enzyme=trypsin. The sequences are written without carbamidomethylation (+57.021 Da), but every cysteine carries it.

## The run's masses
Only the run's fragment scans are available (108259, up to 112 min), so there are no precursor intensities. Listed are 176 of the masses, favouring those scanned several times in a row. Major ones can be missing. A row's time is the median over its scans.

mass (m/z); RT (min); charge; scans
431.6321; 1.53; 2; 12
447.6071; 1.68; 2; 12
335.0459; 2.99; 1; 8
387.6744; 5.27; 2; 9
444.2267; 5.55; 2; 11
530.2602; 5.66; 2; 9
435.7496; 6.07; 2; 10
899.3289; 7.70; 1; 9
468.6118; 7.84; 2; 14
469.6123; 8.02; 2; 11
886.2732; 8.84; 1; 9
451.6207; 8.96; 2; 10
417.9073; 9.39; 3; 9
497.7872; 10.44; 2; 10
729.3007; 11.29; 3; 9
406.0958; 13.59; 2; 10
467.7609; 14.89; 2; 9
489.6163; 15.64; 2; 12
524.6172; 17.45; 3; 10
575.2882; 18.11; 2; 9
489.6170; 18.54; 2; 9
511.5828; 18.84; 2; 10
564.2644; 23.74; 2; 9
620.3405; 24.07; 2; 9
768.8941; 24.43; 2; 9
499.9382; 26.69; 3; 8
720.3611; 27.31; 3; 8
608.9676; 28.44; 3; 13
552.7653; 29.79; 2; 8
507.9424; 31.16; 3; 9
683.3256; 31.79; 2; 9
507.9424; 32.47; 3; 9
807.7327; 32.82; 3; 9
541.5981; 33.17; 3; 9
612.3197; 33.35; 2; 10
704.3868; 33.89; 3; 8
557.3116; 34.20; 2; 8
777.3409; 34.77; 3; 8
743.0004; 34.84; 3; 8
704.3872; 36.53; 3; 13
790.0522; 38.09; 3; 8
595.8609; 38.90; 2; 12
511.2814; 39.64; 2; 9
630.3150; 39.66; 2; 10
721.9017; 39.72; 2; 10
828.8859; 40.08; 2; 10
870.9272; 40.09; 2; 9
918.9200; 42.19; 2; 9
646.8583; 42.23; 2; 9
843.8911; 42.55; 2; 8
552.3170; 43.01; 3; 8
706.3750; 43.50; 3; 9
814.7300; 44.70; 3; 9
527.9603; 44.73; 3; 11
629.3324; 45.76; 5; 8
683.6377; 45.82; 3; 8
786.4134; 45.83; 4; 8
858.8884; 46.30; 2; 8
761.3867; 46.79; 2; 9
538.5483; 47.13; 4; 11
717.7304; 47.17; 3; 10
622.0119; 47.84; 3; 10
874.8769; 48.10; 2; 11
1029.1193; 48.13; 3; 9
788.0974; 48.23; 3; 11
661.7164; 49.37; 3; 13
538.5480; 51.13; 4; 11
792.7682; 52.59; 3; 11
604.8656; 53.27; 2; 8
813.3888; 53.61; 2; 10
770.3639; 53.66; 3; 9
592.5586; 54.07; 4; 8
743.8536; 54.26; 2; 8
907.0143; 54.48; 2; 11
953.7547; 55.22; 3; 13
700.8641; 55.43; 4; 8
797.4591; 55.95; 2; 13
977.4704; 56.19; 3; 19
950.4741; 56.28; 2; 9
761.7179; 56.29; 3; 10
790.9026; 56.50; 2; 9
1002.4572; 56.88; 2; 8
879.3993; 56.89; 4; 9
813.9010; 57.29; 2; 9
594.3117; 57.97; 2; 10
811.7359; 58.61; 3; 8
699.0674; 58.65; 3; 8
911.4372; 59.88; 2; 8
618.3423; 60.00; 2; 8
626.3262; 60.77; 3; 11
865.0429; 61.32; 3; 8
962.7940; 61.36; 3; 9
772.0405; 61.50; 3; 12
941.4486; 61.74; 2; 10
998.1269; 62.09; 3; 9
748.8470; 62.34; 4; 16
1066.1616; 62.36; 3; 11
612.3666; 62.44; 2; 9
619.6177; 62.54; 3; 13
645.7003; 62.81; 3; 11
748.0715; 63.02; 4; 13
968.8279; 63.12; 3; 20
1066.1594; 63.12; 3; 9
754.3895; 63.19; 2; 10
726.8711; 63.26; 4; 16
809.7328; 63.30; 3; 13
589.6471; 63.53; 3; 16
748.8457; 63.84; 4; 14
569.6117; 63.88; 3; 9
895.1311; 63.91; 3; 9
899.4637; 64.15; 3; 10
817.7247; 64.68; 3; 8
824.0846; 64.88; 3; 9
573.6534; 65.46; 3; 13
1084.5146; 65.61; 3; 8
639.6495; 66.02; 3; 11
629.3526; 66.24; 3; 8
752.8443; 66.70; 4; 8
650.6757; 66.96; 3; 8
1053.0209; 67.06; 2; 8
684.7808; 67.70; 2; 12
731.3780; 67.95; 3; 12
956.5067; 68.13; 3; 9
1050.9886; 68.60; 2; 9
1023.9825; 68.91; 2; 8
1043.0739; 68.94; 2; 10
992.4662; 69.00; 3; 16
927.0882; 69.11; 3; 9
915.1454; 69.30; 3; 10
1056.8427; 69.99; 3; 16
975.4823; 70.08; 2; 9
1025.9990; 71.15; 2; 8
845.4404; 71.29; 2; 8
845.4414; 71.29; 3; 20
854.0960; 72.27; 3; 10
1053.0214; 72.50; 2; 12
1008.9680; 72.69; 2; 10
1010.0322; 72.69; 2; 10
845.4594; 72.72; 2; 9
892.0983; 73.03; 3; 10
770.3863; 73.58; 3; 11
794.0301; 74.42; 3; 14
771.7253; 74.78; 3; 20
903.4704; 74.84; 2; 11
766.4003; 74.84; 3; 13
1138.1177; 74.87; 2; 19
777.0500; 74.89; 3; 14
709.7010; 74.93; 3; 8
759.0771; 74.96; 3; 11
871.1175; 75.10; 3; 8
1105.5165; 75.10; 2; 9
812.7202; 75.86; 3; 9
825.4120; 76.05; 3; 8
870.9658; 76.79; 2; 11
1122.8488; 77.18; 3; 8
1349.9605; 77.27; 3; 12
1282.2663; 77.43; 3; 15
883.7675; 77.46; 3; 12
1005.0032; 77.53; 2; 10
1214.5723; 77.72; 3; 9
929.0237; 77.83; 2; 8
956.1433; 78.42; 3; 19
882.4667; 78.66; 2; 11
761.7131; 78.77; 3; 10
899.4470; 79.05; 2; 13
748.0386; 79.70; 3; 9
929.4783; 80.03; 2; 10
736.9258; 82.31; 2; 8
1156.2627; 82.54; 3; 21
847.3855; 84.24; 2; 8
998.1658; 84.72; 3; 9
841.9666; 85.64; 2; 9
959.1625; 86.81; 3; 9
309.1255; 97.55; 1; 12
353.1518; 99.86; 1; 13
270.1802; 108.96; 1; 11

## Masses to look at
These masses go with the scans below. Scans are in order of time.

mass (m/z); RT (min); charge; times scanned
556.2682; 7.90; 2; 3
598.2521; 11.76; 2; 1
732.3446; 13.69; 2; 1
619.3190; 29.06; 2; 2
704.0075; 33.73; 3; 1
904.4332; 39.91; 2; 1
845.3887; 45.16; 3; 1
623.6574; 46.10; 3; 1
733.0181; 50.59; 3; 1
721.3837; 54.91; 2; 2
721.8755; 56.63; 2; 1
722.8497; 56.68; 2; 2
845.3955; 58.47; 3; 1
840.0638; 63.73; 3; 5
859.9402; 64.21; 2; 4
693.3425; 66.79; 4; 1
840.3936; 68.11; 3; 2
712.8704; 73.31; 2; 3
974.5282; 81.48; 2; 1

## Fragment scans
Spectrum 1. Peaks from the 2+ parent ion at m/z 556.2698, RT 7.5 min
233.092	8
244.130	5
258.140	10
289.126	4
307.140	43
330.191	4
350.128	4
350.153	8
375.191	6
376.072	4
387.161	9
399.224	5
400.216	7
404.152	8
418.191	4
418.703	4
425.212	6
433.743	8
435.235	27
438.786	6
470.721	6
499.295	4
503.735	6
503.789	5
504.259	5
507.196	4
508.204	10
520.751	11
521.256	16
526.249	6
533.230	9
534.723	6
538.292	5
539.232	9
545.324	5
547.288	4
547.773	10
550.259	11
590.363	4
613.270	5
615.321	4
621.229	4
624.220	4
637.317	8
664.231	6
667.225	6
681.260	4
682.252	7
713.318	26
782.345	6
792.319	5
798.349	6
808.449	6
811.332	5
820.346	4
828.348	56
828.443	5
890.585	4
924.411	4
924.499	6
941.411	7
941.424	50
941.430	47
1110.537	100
Interpretation: AVIDYDKCK, 99%
Peak identities: {"307.140": "y2", "399.224": "b4", "404.152": "int. DKC", "435.235": "y3", "520.751": "y8^2", "533.230": "y4-NH3", "550.259": "y4", "713.318": "y5", "828.348": "y6", "924.411": "y7-NH3", "941.430": "y7"}

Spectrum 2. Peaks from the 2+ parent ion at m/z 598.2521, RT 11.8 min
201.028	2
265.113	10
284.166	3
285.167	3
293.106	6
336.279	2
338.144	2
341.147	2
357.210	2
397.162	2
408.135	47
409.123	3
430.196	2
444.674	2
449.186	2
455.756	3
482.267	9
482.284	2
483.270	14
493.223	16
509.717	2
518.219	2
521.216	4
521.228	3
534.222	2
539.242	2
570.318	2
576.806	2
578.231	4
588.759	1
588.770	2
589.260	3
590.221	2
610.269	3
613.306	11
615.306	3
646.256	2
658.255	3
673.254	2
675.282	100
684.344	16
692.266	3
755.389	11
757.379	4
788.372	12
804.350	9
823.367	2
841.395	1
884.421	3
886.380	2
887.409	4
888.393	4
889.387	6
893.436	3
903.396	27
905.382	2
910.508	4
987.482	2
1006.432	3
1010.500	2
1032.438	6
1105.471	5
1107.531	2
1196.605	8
Interpretation: YEDLPENCR, 99%
Peak identities: {"265.113": "a2", "293.106": "b2", "338.144": "y5^2", "408.135": "b3", "449.186": "y3", "493.223": "a4", "521.228": "b4", "578.231": "y4", "589.260": "p-H2O^2", "658.255": "y5-NH3", "675.282": "y5", "788.372": "y6", "886.380": "y7-NH3", "903.396": "y7", "1032.438": "y8"}
Likely co-fragmented peptide: TGCDKEITEAAMPTHK (3+, m/z 596.94): y4 482.267, y5 613.306, y6 684.344, b7 804.350, y8 884.421, b10 1105.471

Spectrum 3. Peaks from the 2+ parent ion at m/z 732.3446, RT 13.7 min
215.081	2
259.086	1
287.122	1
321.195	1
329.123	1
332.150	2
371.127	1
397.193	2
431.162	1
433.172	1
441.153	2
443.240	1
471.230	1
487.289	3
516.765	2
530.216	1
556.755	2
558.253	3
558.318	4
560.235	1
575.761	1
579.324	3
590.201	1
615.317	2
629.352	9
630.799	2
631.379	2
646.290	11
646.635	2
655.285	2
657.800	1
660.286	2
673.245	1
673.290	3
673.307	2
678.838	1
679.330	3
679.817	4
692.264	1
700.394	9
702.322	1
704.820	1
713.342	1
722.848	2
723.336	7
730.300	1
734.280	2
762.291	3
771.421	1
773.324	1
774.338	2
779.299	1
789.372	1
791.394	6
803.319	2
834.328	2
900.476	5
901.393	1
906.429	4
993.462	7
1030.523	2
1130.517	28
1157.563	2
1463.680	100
Interpretation: AVYHSDPDAVYAR, 90%
Peak identities: {"443.240": "a4", "471.230": "b4", "556.755": "y10-H2O^2", "579.324": "y5", "655.285": "b6-H2O", "673.290": "b6", "723.336": "p-H2O^2", "791.394": "y7", "906.429": "y8", "993.462": "y9", "1130.517": "y10", "1463.680": "p"}

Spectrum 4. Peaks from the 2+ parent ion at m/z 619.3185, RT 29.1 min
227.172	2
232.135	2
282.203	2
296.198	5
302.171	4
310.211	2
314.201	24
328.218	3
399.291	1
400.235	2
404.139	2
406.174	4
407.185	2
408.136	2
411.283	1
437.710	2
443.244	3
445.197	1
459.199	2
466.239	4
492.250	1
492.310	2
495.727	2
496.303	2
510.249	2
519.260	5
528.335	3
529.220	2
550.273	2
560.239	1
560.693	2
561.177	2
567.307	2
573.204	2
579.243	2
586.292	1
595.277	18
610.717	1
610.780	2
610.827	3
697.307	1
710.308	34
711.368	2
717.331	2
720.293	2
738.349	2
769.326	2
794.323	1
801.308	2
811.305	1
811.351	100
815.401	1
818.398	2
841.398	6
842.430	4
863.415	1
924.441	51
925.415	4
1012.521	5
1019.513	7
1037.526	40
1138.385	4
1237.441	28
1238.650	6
Interpretation: unassigned

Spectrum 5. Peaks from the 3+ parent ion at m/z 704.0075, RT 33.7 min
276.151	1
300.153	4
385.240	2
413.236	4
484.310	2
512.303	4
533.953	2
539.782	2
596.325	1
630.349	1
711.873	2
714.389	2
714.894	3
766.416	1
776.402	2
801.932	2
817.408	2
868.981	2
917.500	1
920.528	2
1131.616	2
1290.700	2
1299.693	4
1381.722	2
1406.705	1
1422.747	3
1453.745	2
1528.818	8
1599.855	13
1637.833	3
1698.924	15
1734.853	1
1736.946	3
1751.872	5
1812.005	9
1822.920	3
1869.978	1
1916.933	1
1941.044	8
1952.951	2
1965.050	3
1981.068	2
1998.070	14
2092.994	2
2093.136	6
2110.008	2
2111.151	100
Interpretation: SAEANSQYQVDTVKAELEK, 90%
Peak identities: {"276.151": "y2", "630.349": "y11^2", "711.873": "y12^2", "1131.616": "y10", "1422.747": "y12", "1637.833": "y14", "1734.853": "y15-NH3", "1751.872": "y15", "1822.920": "y16", "2110.008": "p"}

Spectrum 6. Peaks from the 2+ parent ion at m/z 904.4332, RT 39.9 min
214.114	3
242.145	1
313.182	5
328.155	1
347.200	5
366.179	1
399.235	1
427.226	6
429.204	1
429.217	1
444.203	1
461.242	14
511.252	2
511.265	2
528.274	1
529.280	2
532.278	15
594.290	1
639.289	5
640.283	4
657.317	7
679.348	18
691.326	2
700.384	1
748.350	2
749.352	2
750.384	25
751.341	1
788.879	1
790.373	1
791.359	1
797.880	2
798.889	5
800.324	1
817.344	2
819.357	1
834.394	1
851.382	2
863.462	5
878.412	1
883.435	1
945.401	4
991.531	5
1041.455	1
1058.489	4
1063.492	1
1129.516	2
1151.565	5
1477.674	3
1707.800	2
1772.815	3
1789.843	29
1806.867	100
Interpretation: VNVNTECQIAFANATR, 99%
Peak identities: {"214.114": "b2", "313.182": "b3", "347.200": "y3", "399.235": "a4", "427.226": "b4", "429.204": "int. NVNT", "444.203": "int. VNTE", "461.242": "y4", "511.252": "b5-NH3", "528.274": "b5", "532.278": "y5", "640.283": "b6-NH3", "657.317": "b6", "679.348": "y6", "691.326": "y12^2", "748.350": "y13^2", "750.384": "y7", "788.879": "y14-H2O^2", "797.880": "y14^2", "800.324": "b7-NH3", "817.344": "b7", "863.462": "y8", "945.401": "b8", "991.531": "y9", "1041.455": "b9-NH3", "1058.489": "b9", "1129.516": "b10", "1151.565": "y10", "1477.674": "y13-H2O"}

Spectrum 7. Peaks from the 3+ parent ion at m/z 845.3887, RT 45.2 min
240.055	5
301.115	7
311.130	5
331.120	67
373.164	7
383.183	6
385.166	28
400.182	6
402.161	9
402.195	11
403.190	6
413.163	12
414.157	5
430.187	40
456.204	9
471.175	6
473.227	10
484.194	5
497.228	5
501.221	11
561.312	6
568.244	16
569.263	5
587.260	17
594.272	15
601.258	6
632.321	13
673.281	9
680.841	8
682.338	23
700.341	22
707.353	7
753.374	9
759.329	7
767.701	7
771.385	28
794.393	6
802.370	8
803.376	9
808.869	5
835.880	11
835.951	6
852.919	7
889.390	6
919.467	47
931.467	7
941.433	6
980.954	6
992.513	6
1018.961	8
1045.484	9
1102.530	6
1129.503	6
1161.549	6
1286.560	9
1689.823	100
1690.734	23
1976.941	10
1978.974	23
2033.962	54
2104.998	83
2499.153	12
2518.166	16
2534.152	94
Interpretation: TNDVAGDGTTTATVLAQAM[Oxidation]VHEGMK, 90%
Peak identities: {"301.115": "int. AGDG", "331.120": "b3", "400.182": "int. NDVA", "402.195": "a4", "413.163": "b4-NH3", "430.187": "b4", "501.221": "b5", "673.281": "b7", "682.338": "y6-H2O", "700.341": "y6", "707.353": "y13-NH3^2", "931.467": "y18^2", "1102.530": "y22^2", "1976.941": "y19", "2033.962": "y20", "2104.998": "y21"}

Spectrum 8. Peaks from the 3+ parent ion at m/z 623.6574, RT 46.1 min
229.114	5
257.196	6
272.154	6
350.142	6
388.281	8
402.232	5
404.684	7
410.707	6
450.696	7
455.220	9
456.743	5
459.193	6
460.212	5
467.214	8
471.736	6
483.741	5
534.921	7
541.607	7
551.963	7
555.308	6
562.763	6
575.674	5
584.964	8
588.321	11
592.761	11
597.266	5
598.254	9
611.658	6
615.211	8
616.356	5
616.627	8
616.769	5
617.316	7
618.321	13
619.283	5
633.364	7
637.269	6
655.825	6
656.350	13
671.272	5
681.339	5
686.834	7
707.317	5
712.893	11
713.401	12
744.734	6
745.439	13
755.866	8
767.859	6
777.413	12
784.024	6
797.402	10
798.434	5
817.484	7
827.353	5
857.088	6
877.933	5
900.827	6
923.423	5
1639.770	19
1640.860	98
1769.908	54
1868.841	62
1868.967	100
Interpretation: VESEIHMVQALEDIKK, 70%
Peak identities: {"229.114": "b2", "257.196": "y2-H2O", "388.281": "y3", "404.684": "b7-H2O^2", "562.763": "b10^2", "656.350": "y11^2", "712.893": "y12^2", "745.439": "y6", "777.413": "y13^2", "1640.860": "y14", "1769.908": "y15", "1868.967": "p"}

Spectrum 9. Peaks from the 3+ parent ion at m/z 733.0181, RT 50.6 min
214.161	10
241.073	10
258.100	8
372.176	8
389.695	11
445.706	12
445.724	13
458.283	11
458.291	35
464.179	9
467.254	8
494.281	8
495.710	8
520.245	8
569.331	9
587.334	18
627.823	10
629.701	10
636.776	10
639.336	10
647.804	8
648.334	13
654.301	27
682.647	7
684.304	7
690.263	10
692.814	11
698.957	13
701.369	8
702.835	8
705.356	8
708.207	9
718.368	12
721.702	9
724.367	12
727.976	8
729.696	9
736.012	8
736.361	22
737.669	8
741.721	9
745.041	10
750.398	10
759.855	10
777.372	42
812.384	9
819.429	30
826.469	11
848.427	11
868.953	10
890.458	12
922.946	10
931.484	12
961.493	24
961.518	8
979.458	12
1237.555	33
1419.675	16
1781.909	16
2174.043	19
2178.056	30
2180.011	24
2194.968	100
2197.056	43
Interpretation: GFKSDIEIAQECTMEPITK, 99%
Peak identities: {"445.724": "b8^2", "458.291": "y4", "569.331": "y5-H2O", "587.334": "y5", "648.334": "b6", "654.301": "y11^2", "718.368": "y6", "777.372": "b7", "819.429": "y7", "890.458": "b8", "961.493": "b9", "979.458": "y8"}

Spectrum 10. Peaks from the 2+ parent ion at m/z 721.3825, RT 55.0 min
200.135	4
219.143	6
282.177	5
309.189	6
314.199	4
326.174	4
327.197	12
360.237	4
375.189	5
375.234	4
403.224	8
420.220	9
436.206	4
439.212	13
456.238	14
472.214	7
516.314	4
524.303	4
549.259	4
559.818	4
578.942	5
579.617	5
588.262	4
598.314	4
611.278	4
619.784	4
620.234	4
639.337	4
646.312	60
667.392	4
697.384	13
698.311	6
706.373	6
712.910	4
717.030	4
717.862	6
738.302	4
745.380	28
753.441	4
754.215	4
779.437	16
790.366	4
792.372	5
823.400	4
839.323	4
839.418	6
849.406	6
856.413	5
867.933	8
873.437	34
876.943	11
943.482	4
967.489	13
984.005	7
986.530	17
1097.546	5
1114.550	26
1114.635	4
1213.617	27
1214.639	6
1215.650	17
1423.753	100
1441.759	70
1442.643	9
Interpretation: QVVEIQVPESWK, 99%
Peak identities: {"200.135": "a2", "309.189": "b3-H2O", "327.197": "b3", "420.220": "y3", "439.212": "b4-NH3", "456.238": "b4", "549.259": "y4", "646.312": "y5", "697.384": "b6", "745.380": "y6", "779.437": "b7-NH3", "856.413": "y7-NH3", "873.437": "y7", "986.530": "y8", "1097.546": "y9-H2O", "1214.639": "y10", "1441.759": "p"}

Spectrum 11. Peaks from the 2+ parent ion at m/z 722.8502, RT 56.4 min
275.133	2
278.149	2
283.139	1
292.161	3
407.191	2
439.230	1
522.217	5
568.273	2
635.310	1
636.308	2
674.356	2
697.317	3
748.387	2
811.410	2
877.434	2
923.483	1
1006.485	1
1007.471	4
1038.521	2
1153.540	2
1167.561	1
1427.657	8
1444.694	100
Interpretation: KYFEELIDEMK, 99%
Peak identities: {"278.149": "y2", "292.161": "b2", "407.191": "y3", "439.230": "b3", "522.217": "y4", "568.273": "b4", "635.310": "y5", "697.317": "b5", "748.387": "y6", "877.434": "y7", "923.483": "b7", "1006.485": "y8", "1038.521": "b8", "1153.540": "y9", "1167.561": "b9", "1444.694": "p"}

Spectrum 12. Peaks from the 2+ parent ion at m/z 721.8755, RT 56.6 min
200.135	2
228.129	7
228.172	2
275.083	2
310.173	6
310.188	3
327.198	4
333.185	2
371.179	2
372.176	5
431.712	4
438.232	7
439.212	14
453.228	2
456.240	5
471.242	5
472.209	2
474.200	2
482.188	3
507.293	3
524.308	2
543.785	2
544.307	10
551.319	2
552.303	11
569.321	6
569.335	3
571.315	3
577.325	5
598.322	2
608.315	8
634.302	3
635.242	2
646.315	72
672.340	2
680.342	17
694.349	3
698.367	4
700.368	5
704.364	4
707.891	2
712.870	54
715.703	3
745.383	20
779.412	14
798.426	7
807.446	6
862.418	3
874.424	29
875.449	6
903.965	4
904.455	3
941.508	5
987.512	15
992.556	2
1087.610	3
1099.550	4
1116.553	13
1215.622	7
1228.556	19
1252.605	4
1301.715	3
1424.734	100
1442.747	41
Compared with scan 10, this peptide measures about 0.99 Da heavier. Recurring here: scan 10's b3, b4, y5 and y6. Moved by the same mass: that scan's b6 to 698.367, y7 to 874.424, y8 to 987.512, y10 to 1215.622.
Interpretation: QVVEIQ[Deamidated]VPESWK, 99%
Peak identities: {"200.135": "a2", "228.129": "b2", "310.173": "b3-NH3", "327.198": "b3", "333.185": "y2", "372.176": "int. EIQ[Deamidated]", "438.232": "b4-H2O", "439.212": "b4-NH3", "456.240": "b4", "471.242": "int. VEIQ[Deamidated]", "551.319": "b5-H2O", "552.303": "b5-NH3", "569.335": "b5", "608.315": "y10^2", "646.315": "y5", "698.367": "b6", "712.870": "p-H2O^2", "745.383": "y6", "779.412": "b7-H2O", "874.424": "y7", "987.512": "y8", "1116.553": "y9", "1215.622": "y10", "1442.747": "p"}

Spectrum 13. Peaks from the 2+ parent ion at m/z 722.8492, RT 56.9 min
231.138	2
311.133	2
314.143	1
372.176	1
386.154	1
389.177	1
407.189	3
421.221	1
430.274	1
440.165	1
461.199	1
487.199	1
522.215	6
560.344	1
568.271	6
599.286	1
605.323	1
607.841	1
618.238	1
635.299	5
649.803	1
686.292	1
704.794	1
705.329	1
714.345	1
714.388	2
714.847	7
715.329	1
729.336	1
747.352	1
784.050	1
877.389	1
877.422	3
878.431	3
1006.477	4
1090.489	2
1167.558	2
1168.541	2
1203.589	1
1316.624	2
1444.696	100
Same precursor as scan 11 and at about the same time. Recurring here: scan 11's b4, b9, y3, y4, y5, y7 and y8.
Interpretation: KYFEELIDEMK, 99%
Peak identities: {"389.177": "y3-H2O", "407.189": "y3", "421.221": "b3-H2O", "522.215": "y4", "568.271": "b4", "635.299": "y5", "649.803": "b10^2", "714.345": "p-NH3^2", "877.422": "y7", "1006.477": "y8", "1167.558": "b9", "1316.624": "y10", "1444.696": "p"}

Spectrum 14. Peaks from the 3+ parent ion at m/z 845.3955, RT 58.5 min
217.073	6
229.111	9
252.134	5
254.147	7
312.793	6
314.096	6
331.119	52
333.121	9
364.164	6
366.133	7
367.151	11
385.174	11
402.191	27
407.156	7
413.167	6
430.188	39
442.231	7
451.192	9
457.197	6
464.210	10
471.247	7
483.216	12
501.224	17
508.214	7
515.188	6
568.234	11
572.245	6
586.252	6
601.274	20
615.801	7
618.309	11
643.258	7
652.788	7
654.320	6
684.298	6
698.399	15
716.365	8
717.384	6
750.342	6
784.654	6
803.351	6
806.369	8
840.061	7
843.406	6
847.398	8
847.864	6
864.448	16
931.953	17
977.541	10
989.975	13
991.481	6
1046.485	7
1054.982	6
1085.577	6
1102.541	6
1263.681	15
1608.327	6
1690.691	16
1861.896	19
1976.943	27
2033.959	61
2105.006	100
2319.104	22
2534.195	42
Same precursor as scan 7, but 13 min later. Recurring here: that scan's b3, b4, b5, y19, y20, y21 and y22^2.
Interpretation: TNDVAGDGTTTATVLAQAM[Oxidation]VHEGMK, 90%
Peak identities: {"314.096": "b3-NH3", "331.119": "b3", "413.167": "b4-NH3", "430.188": "b4", "451.192": "y8-NH3^2", "464.210": "y4", "483.216": "b5-H2O", "501.224": "b5", "601.274": "y5", "615.801": "y11^2", "843.406": "y16-H2O^2", "1046.485": "y9", "1102.541": "y22^2", "1861.896": "y18", "1976.943": "y19", "2033.959": "y20", "2105.006": "y21", "2319.104": "y23", "2534.195": "p"}

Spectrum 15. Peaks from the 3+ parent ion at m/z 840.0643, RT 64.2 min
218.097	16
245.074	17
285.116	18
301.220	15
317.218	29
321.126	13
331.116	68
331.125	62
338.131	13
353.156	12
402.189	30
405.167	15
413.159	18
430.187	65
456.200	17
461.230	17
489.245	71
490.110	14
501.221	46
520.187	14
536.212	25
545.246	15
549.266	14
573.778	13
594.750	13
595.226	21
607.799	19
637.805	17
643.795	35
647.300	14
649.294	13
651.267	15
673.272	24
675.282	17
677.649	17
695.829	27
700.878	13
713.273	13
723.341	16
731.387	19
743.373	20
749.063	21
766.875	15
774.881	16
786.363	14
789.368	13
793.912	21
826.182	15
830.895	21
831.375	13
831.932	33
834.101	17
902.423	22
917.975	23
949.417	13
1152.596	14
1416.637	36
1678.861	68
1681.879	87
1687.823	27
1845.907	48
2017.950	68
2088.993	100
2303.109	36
Relative to scan 7, the neutral mass is about 15.97 Da lighter. The peaks in common include that scan's b3, b4, b5 and b7. Shifted by that mass: that scan's y20 to 2017.950, y21 to 2088.993.
Interpretation: TNDVAGDGTTTATVLAQAMVHEGMK, 90%
Peak identities: {"331.125": "b3", "413.159": "b4-NH3", "430.187": "b4", "501.221": "b5", "607.799": "y11^2", "673.272": "b7", "713.273": "b8-NH3", "743.373": "y14^2", "793.912": "y15^2", "831.375": "y7", "902.423": "y8", "1687.823": "b18", "1845.907": "y18", "2017.950": "y20", "2088.993": "y21", "2303.109": "y23"}

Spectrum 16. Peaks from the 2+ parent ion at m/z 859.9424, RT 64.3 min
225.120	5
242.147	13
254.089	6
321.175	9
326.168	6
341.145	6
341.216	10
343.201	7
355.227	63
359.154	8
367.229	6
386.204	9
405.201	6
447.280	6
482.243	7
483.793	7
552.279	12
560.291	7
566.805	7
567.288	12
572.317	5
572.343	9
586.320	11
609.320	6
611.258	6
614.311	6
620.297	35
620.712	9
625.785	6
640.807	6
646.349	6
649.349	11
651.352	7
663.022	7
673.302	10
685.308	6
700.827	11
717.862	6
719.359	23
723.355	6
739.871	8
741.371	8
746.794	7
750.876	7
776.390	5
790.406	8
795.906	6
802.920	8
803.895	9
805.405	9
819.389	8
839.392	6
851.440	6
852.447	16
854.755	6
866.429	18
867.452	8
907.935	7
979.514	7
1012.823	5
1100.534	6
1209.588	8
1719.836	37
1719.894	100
Interpretation: no reliable match

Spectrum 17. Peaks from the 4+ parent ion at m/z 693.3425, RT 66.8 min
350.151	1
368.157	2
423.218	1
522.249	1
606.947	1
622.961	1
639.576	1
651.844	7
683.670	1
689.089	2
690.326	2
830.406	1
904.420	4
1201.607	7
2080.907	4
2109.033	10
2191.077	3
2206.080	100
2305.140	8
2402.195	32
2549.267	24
Interpretation: GYFPVPPIDHTQDLRDDMVANLQK via the M+1 peak, 90%
Peak identities: {"350.151": "b3-H2O", "368.157": "b3", "423.218": "int. PPID", "651.844": "y11^2", "1201.607": "y21^2", "2080.907": "b18-NH3", "2109.033": "y18", "2206.080": "y19", "2305.140": "y20", "2402.195": "y21", "2549.267": "y22"}

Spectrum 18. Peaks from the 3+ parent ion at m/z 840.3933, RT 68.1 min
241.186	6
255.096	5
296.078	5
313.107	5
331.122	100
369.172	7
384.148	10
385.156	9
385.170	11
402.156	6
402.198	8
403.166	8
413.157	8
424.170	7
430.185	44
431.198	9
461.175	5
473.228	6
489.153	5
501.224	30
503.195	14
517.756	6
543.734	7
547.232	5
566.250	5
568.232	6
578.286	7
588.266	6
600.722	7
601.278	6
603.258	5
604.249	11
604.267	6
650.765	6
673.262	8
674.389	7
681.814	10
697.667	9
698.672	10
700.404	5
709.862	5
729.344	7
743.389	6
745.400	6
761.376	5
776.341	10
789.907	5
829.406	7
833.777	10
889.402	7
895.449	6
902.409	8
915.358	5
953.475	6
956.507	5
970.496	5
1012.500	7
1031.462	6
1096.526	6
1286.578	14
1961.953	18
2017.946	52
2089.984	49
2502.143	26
Against scan 15, this peptide measures about 0.99 Da heavier. Shared peaks include scan 15's b3, b4, b5 and y8. Moved by the same mass: that scan's y21 to 2089.984.
Interpretation: TNDVAGDGTTTATVLAQ[Deamidated]AMVHEGMK, 80%; or TNDVAGDGTTTATVLAQAMVHEGMK via the M+1 peak, 10%
The 1 Da shift has two readings: isotope or deamidation.
Peak identities (top candidate): {"331.122": "b3", "402.198": "a4", "403.166": "int. AQ[Deamidated]AM", "430.185": "b4", "501.224": "b5", "601.278": "y5", "895.449": "y17^2", "902.409": "y8", "915.358": "b10-NH3", "1031.462": "y9", "1286.578": "b14-H2O", "1961.953": "y19", "2089.984": "y21"}

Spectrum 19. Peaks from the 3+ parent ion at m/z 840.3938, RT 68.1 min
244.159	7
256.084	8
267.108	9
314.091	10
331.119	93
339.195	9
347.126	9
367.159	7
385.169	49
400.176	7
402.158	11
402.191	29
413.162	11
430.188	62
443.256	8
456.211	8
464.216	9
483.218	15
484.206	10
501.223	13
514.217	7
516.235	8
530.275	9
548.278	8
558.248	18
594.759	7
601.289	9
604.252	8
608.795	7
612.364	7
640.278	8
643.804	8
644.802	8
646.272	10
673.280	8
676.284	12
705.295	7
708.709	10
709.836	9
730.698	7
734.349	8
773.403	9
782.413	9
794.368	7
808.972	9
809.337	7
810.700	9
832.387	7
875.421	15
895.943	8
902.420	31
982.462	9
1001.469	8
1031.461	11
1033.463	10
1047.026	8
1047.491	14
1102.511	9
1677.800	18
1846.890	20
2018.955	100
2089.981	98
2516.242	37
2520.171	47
Against scan 15, the neutral mass is about 0.99 Da heavier. The peaks in common include that scan's b3, b4, b5, b7 and y8. Shifted by that mass: scan 15's y18 to 1846.890, y20 to 2018.955, y21 to 2089.981.
Interpretation: TNDVAGDGTTTATVLAQ[Deamidated]AMVHEGMK, 90%
Peak identities: {"267.108": "int. HE", "331.119": "b3", "413.162": "b4-NH3", "430.188": "b4", "464.216": "y4", "483.218": "b5-H2O", "484.206": "b5-NH3", "501.223": "b5", "516.235": "y9^2", "558.248": "b6", "673.280": "b7", "902.420": "y8", "1001.469": "y20-NH3^2", "1031.461": "y9", "1033.463": "b11", "1102.511": "y10", "1846.890": "y18", "2018.955": "y20", "2089.981": "y21"}

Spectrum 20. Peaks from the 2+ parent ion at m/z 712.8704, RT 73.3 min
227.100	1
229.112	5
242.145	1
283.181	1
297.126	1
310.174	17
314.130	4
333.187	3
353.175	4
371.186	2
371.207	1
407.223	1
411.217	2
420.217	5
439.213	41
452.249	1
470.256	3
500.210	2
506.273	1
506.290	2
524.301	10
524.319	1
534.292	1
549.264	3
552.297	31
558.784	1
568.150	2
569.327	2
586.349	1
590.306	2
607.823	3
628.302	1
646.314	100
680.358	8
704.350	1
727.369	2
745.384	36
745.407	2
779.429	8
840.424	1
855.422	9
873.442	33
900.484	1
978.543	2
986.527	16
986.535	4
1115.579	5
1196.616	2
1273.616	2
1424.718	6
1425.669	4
Compared with scan 10, this peptide measures about 17.02 Da lighter. Shared peaks include scan 10's y3, y4, y5, y6, y7 and y8. Shifted by that mass: scan 10's b3 to 310.174, b4 to 439.213, b6 to 680.358.
Interpretation: [Gln->pyro-Glu]-QVVEIQVPESWK, 99%
Peak identities: {"227.100": "int. PE", "310.174": "b3", "314.130": "int. PES", "333.187": "y2", "420.217": "y3", "439.213": "b4", "470.256": "int. VEIQ", "500.210": "int. PESW", "534.292": "b5-H2O", "549.264": "y4", "552.297": "b5", "607.823": "y10^2", "628.302": "y5-H2O", "646.314": "y5", "680.358": "b6", "704.350": "p-NH3^2", "727.369": "y6-H2O", "745.384": "y6", "779.429": "b7", "855.422": "y7-H2O", "873.442": "y7", "986.527": "y8", "1115.579": "y9", "1196.616": "y10-H2O"}

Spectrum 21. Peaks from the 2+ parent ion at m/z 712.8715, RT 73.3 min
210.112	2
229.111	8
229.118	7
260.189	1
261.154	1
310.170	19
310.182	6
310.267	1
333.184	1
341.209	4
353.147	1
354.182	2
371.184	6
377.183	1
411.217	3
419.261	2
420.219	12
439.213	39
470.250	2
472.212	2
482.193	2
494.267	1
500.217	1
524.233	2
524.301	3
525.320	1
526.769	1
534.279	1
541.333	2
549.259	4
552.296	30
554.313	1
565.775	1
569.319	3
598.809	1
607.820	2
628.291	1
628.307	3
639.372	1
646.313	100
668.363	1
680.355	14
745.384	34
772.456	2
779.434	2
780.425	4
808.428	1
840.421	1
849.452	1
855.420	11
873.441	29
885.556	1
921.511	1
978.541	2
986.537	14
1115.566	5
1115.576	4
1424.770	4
The same precursor as scan 20 and at about the same time. Recurring here: scan 20's y3, y4, y5, y6, y7, y8, y9 and y10^2.
Interpretation: [Gln->pyro-Glu]-QVVEIQVPESWK, 99%
Peak identities: {"229.118": "int. VE", "310.182": "b3", "333.184": "y2", "420.219": "y3", "439.213": "b4", "524.301": "a5", "534.279": "b5-H2O", "549.259": "y4", "552.296": "b5", "598.809": "y10-H2O^2", "607.820": "y10^2", "628.307": "y5-H2O", "646.313": "y5", "680.355": "b6", "745.384": "y6", "779.434": "b7", "855.420": "y7-H2O", "873.441": "y7", "986.537": "y8", "1115.576": "y9"}

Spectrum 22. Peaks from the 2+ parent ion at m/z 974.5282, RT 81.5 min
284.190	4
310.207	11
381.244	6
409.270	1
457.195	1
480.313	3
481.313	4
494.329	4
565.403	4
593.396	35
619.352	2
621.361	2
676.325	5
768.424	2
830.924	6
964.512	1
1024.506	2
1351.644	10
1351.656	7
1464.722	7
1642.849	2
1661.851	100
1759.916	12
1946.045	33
Interpretation: no peptide assigned

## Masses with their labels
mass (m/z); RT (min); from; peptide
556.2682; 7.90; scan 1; AVIDYDKCK
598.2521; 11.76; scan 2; YEDLPENCR
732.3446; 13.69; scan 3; AVYHSDPDAVYAR
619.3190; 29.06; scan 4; unassigned
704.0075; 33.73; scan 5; SAEANSQYQVDTVKAELEK
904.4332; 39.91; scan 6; VNVNTECQIAFANATR
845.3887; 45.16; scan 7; TNDVAGDGTTTATVLAQAM[Oxidation]VHEGMK
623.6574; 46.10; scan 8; VESEIHMVQALEDIKK (uncertain)
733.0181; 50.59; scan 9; GFKSDIEIAQECTMEPITK
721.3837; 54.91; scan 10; QVVEIQVPESWK
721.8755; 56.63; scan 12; QVVEIQ[Deamidated]VPESWK
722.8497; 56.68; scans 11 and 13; KYFEELIDEMK
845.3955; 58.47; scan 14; TNDVAGDGTTTATVLAQAM[Oxidation]VHEGMK
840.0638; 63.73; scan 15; TNDVAGDGTTTATVLAQAMVHEGMK
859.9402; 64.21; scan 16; unassigned
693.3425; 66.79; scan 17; GYFPVPPIDHTQDLRDDMVANLQK via the M+1 peak
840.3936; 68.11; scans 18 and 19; TNDVAGDGTTTATVLAQ[Deamidated]AMVHEGMK
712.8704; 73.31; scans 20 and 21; [Gln->pyro-Glu]-QVVEIQVPESWK
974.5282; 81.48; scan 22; unassigned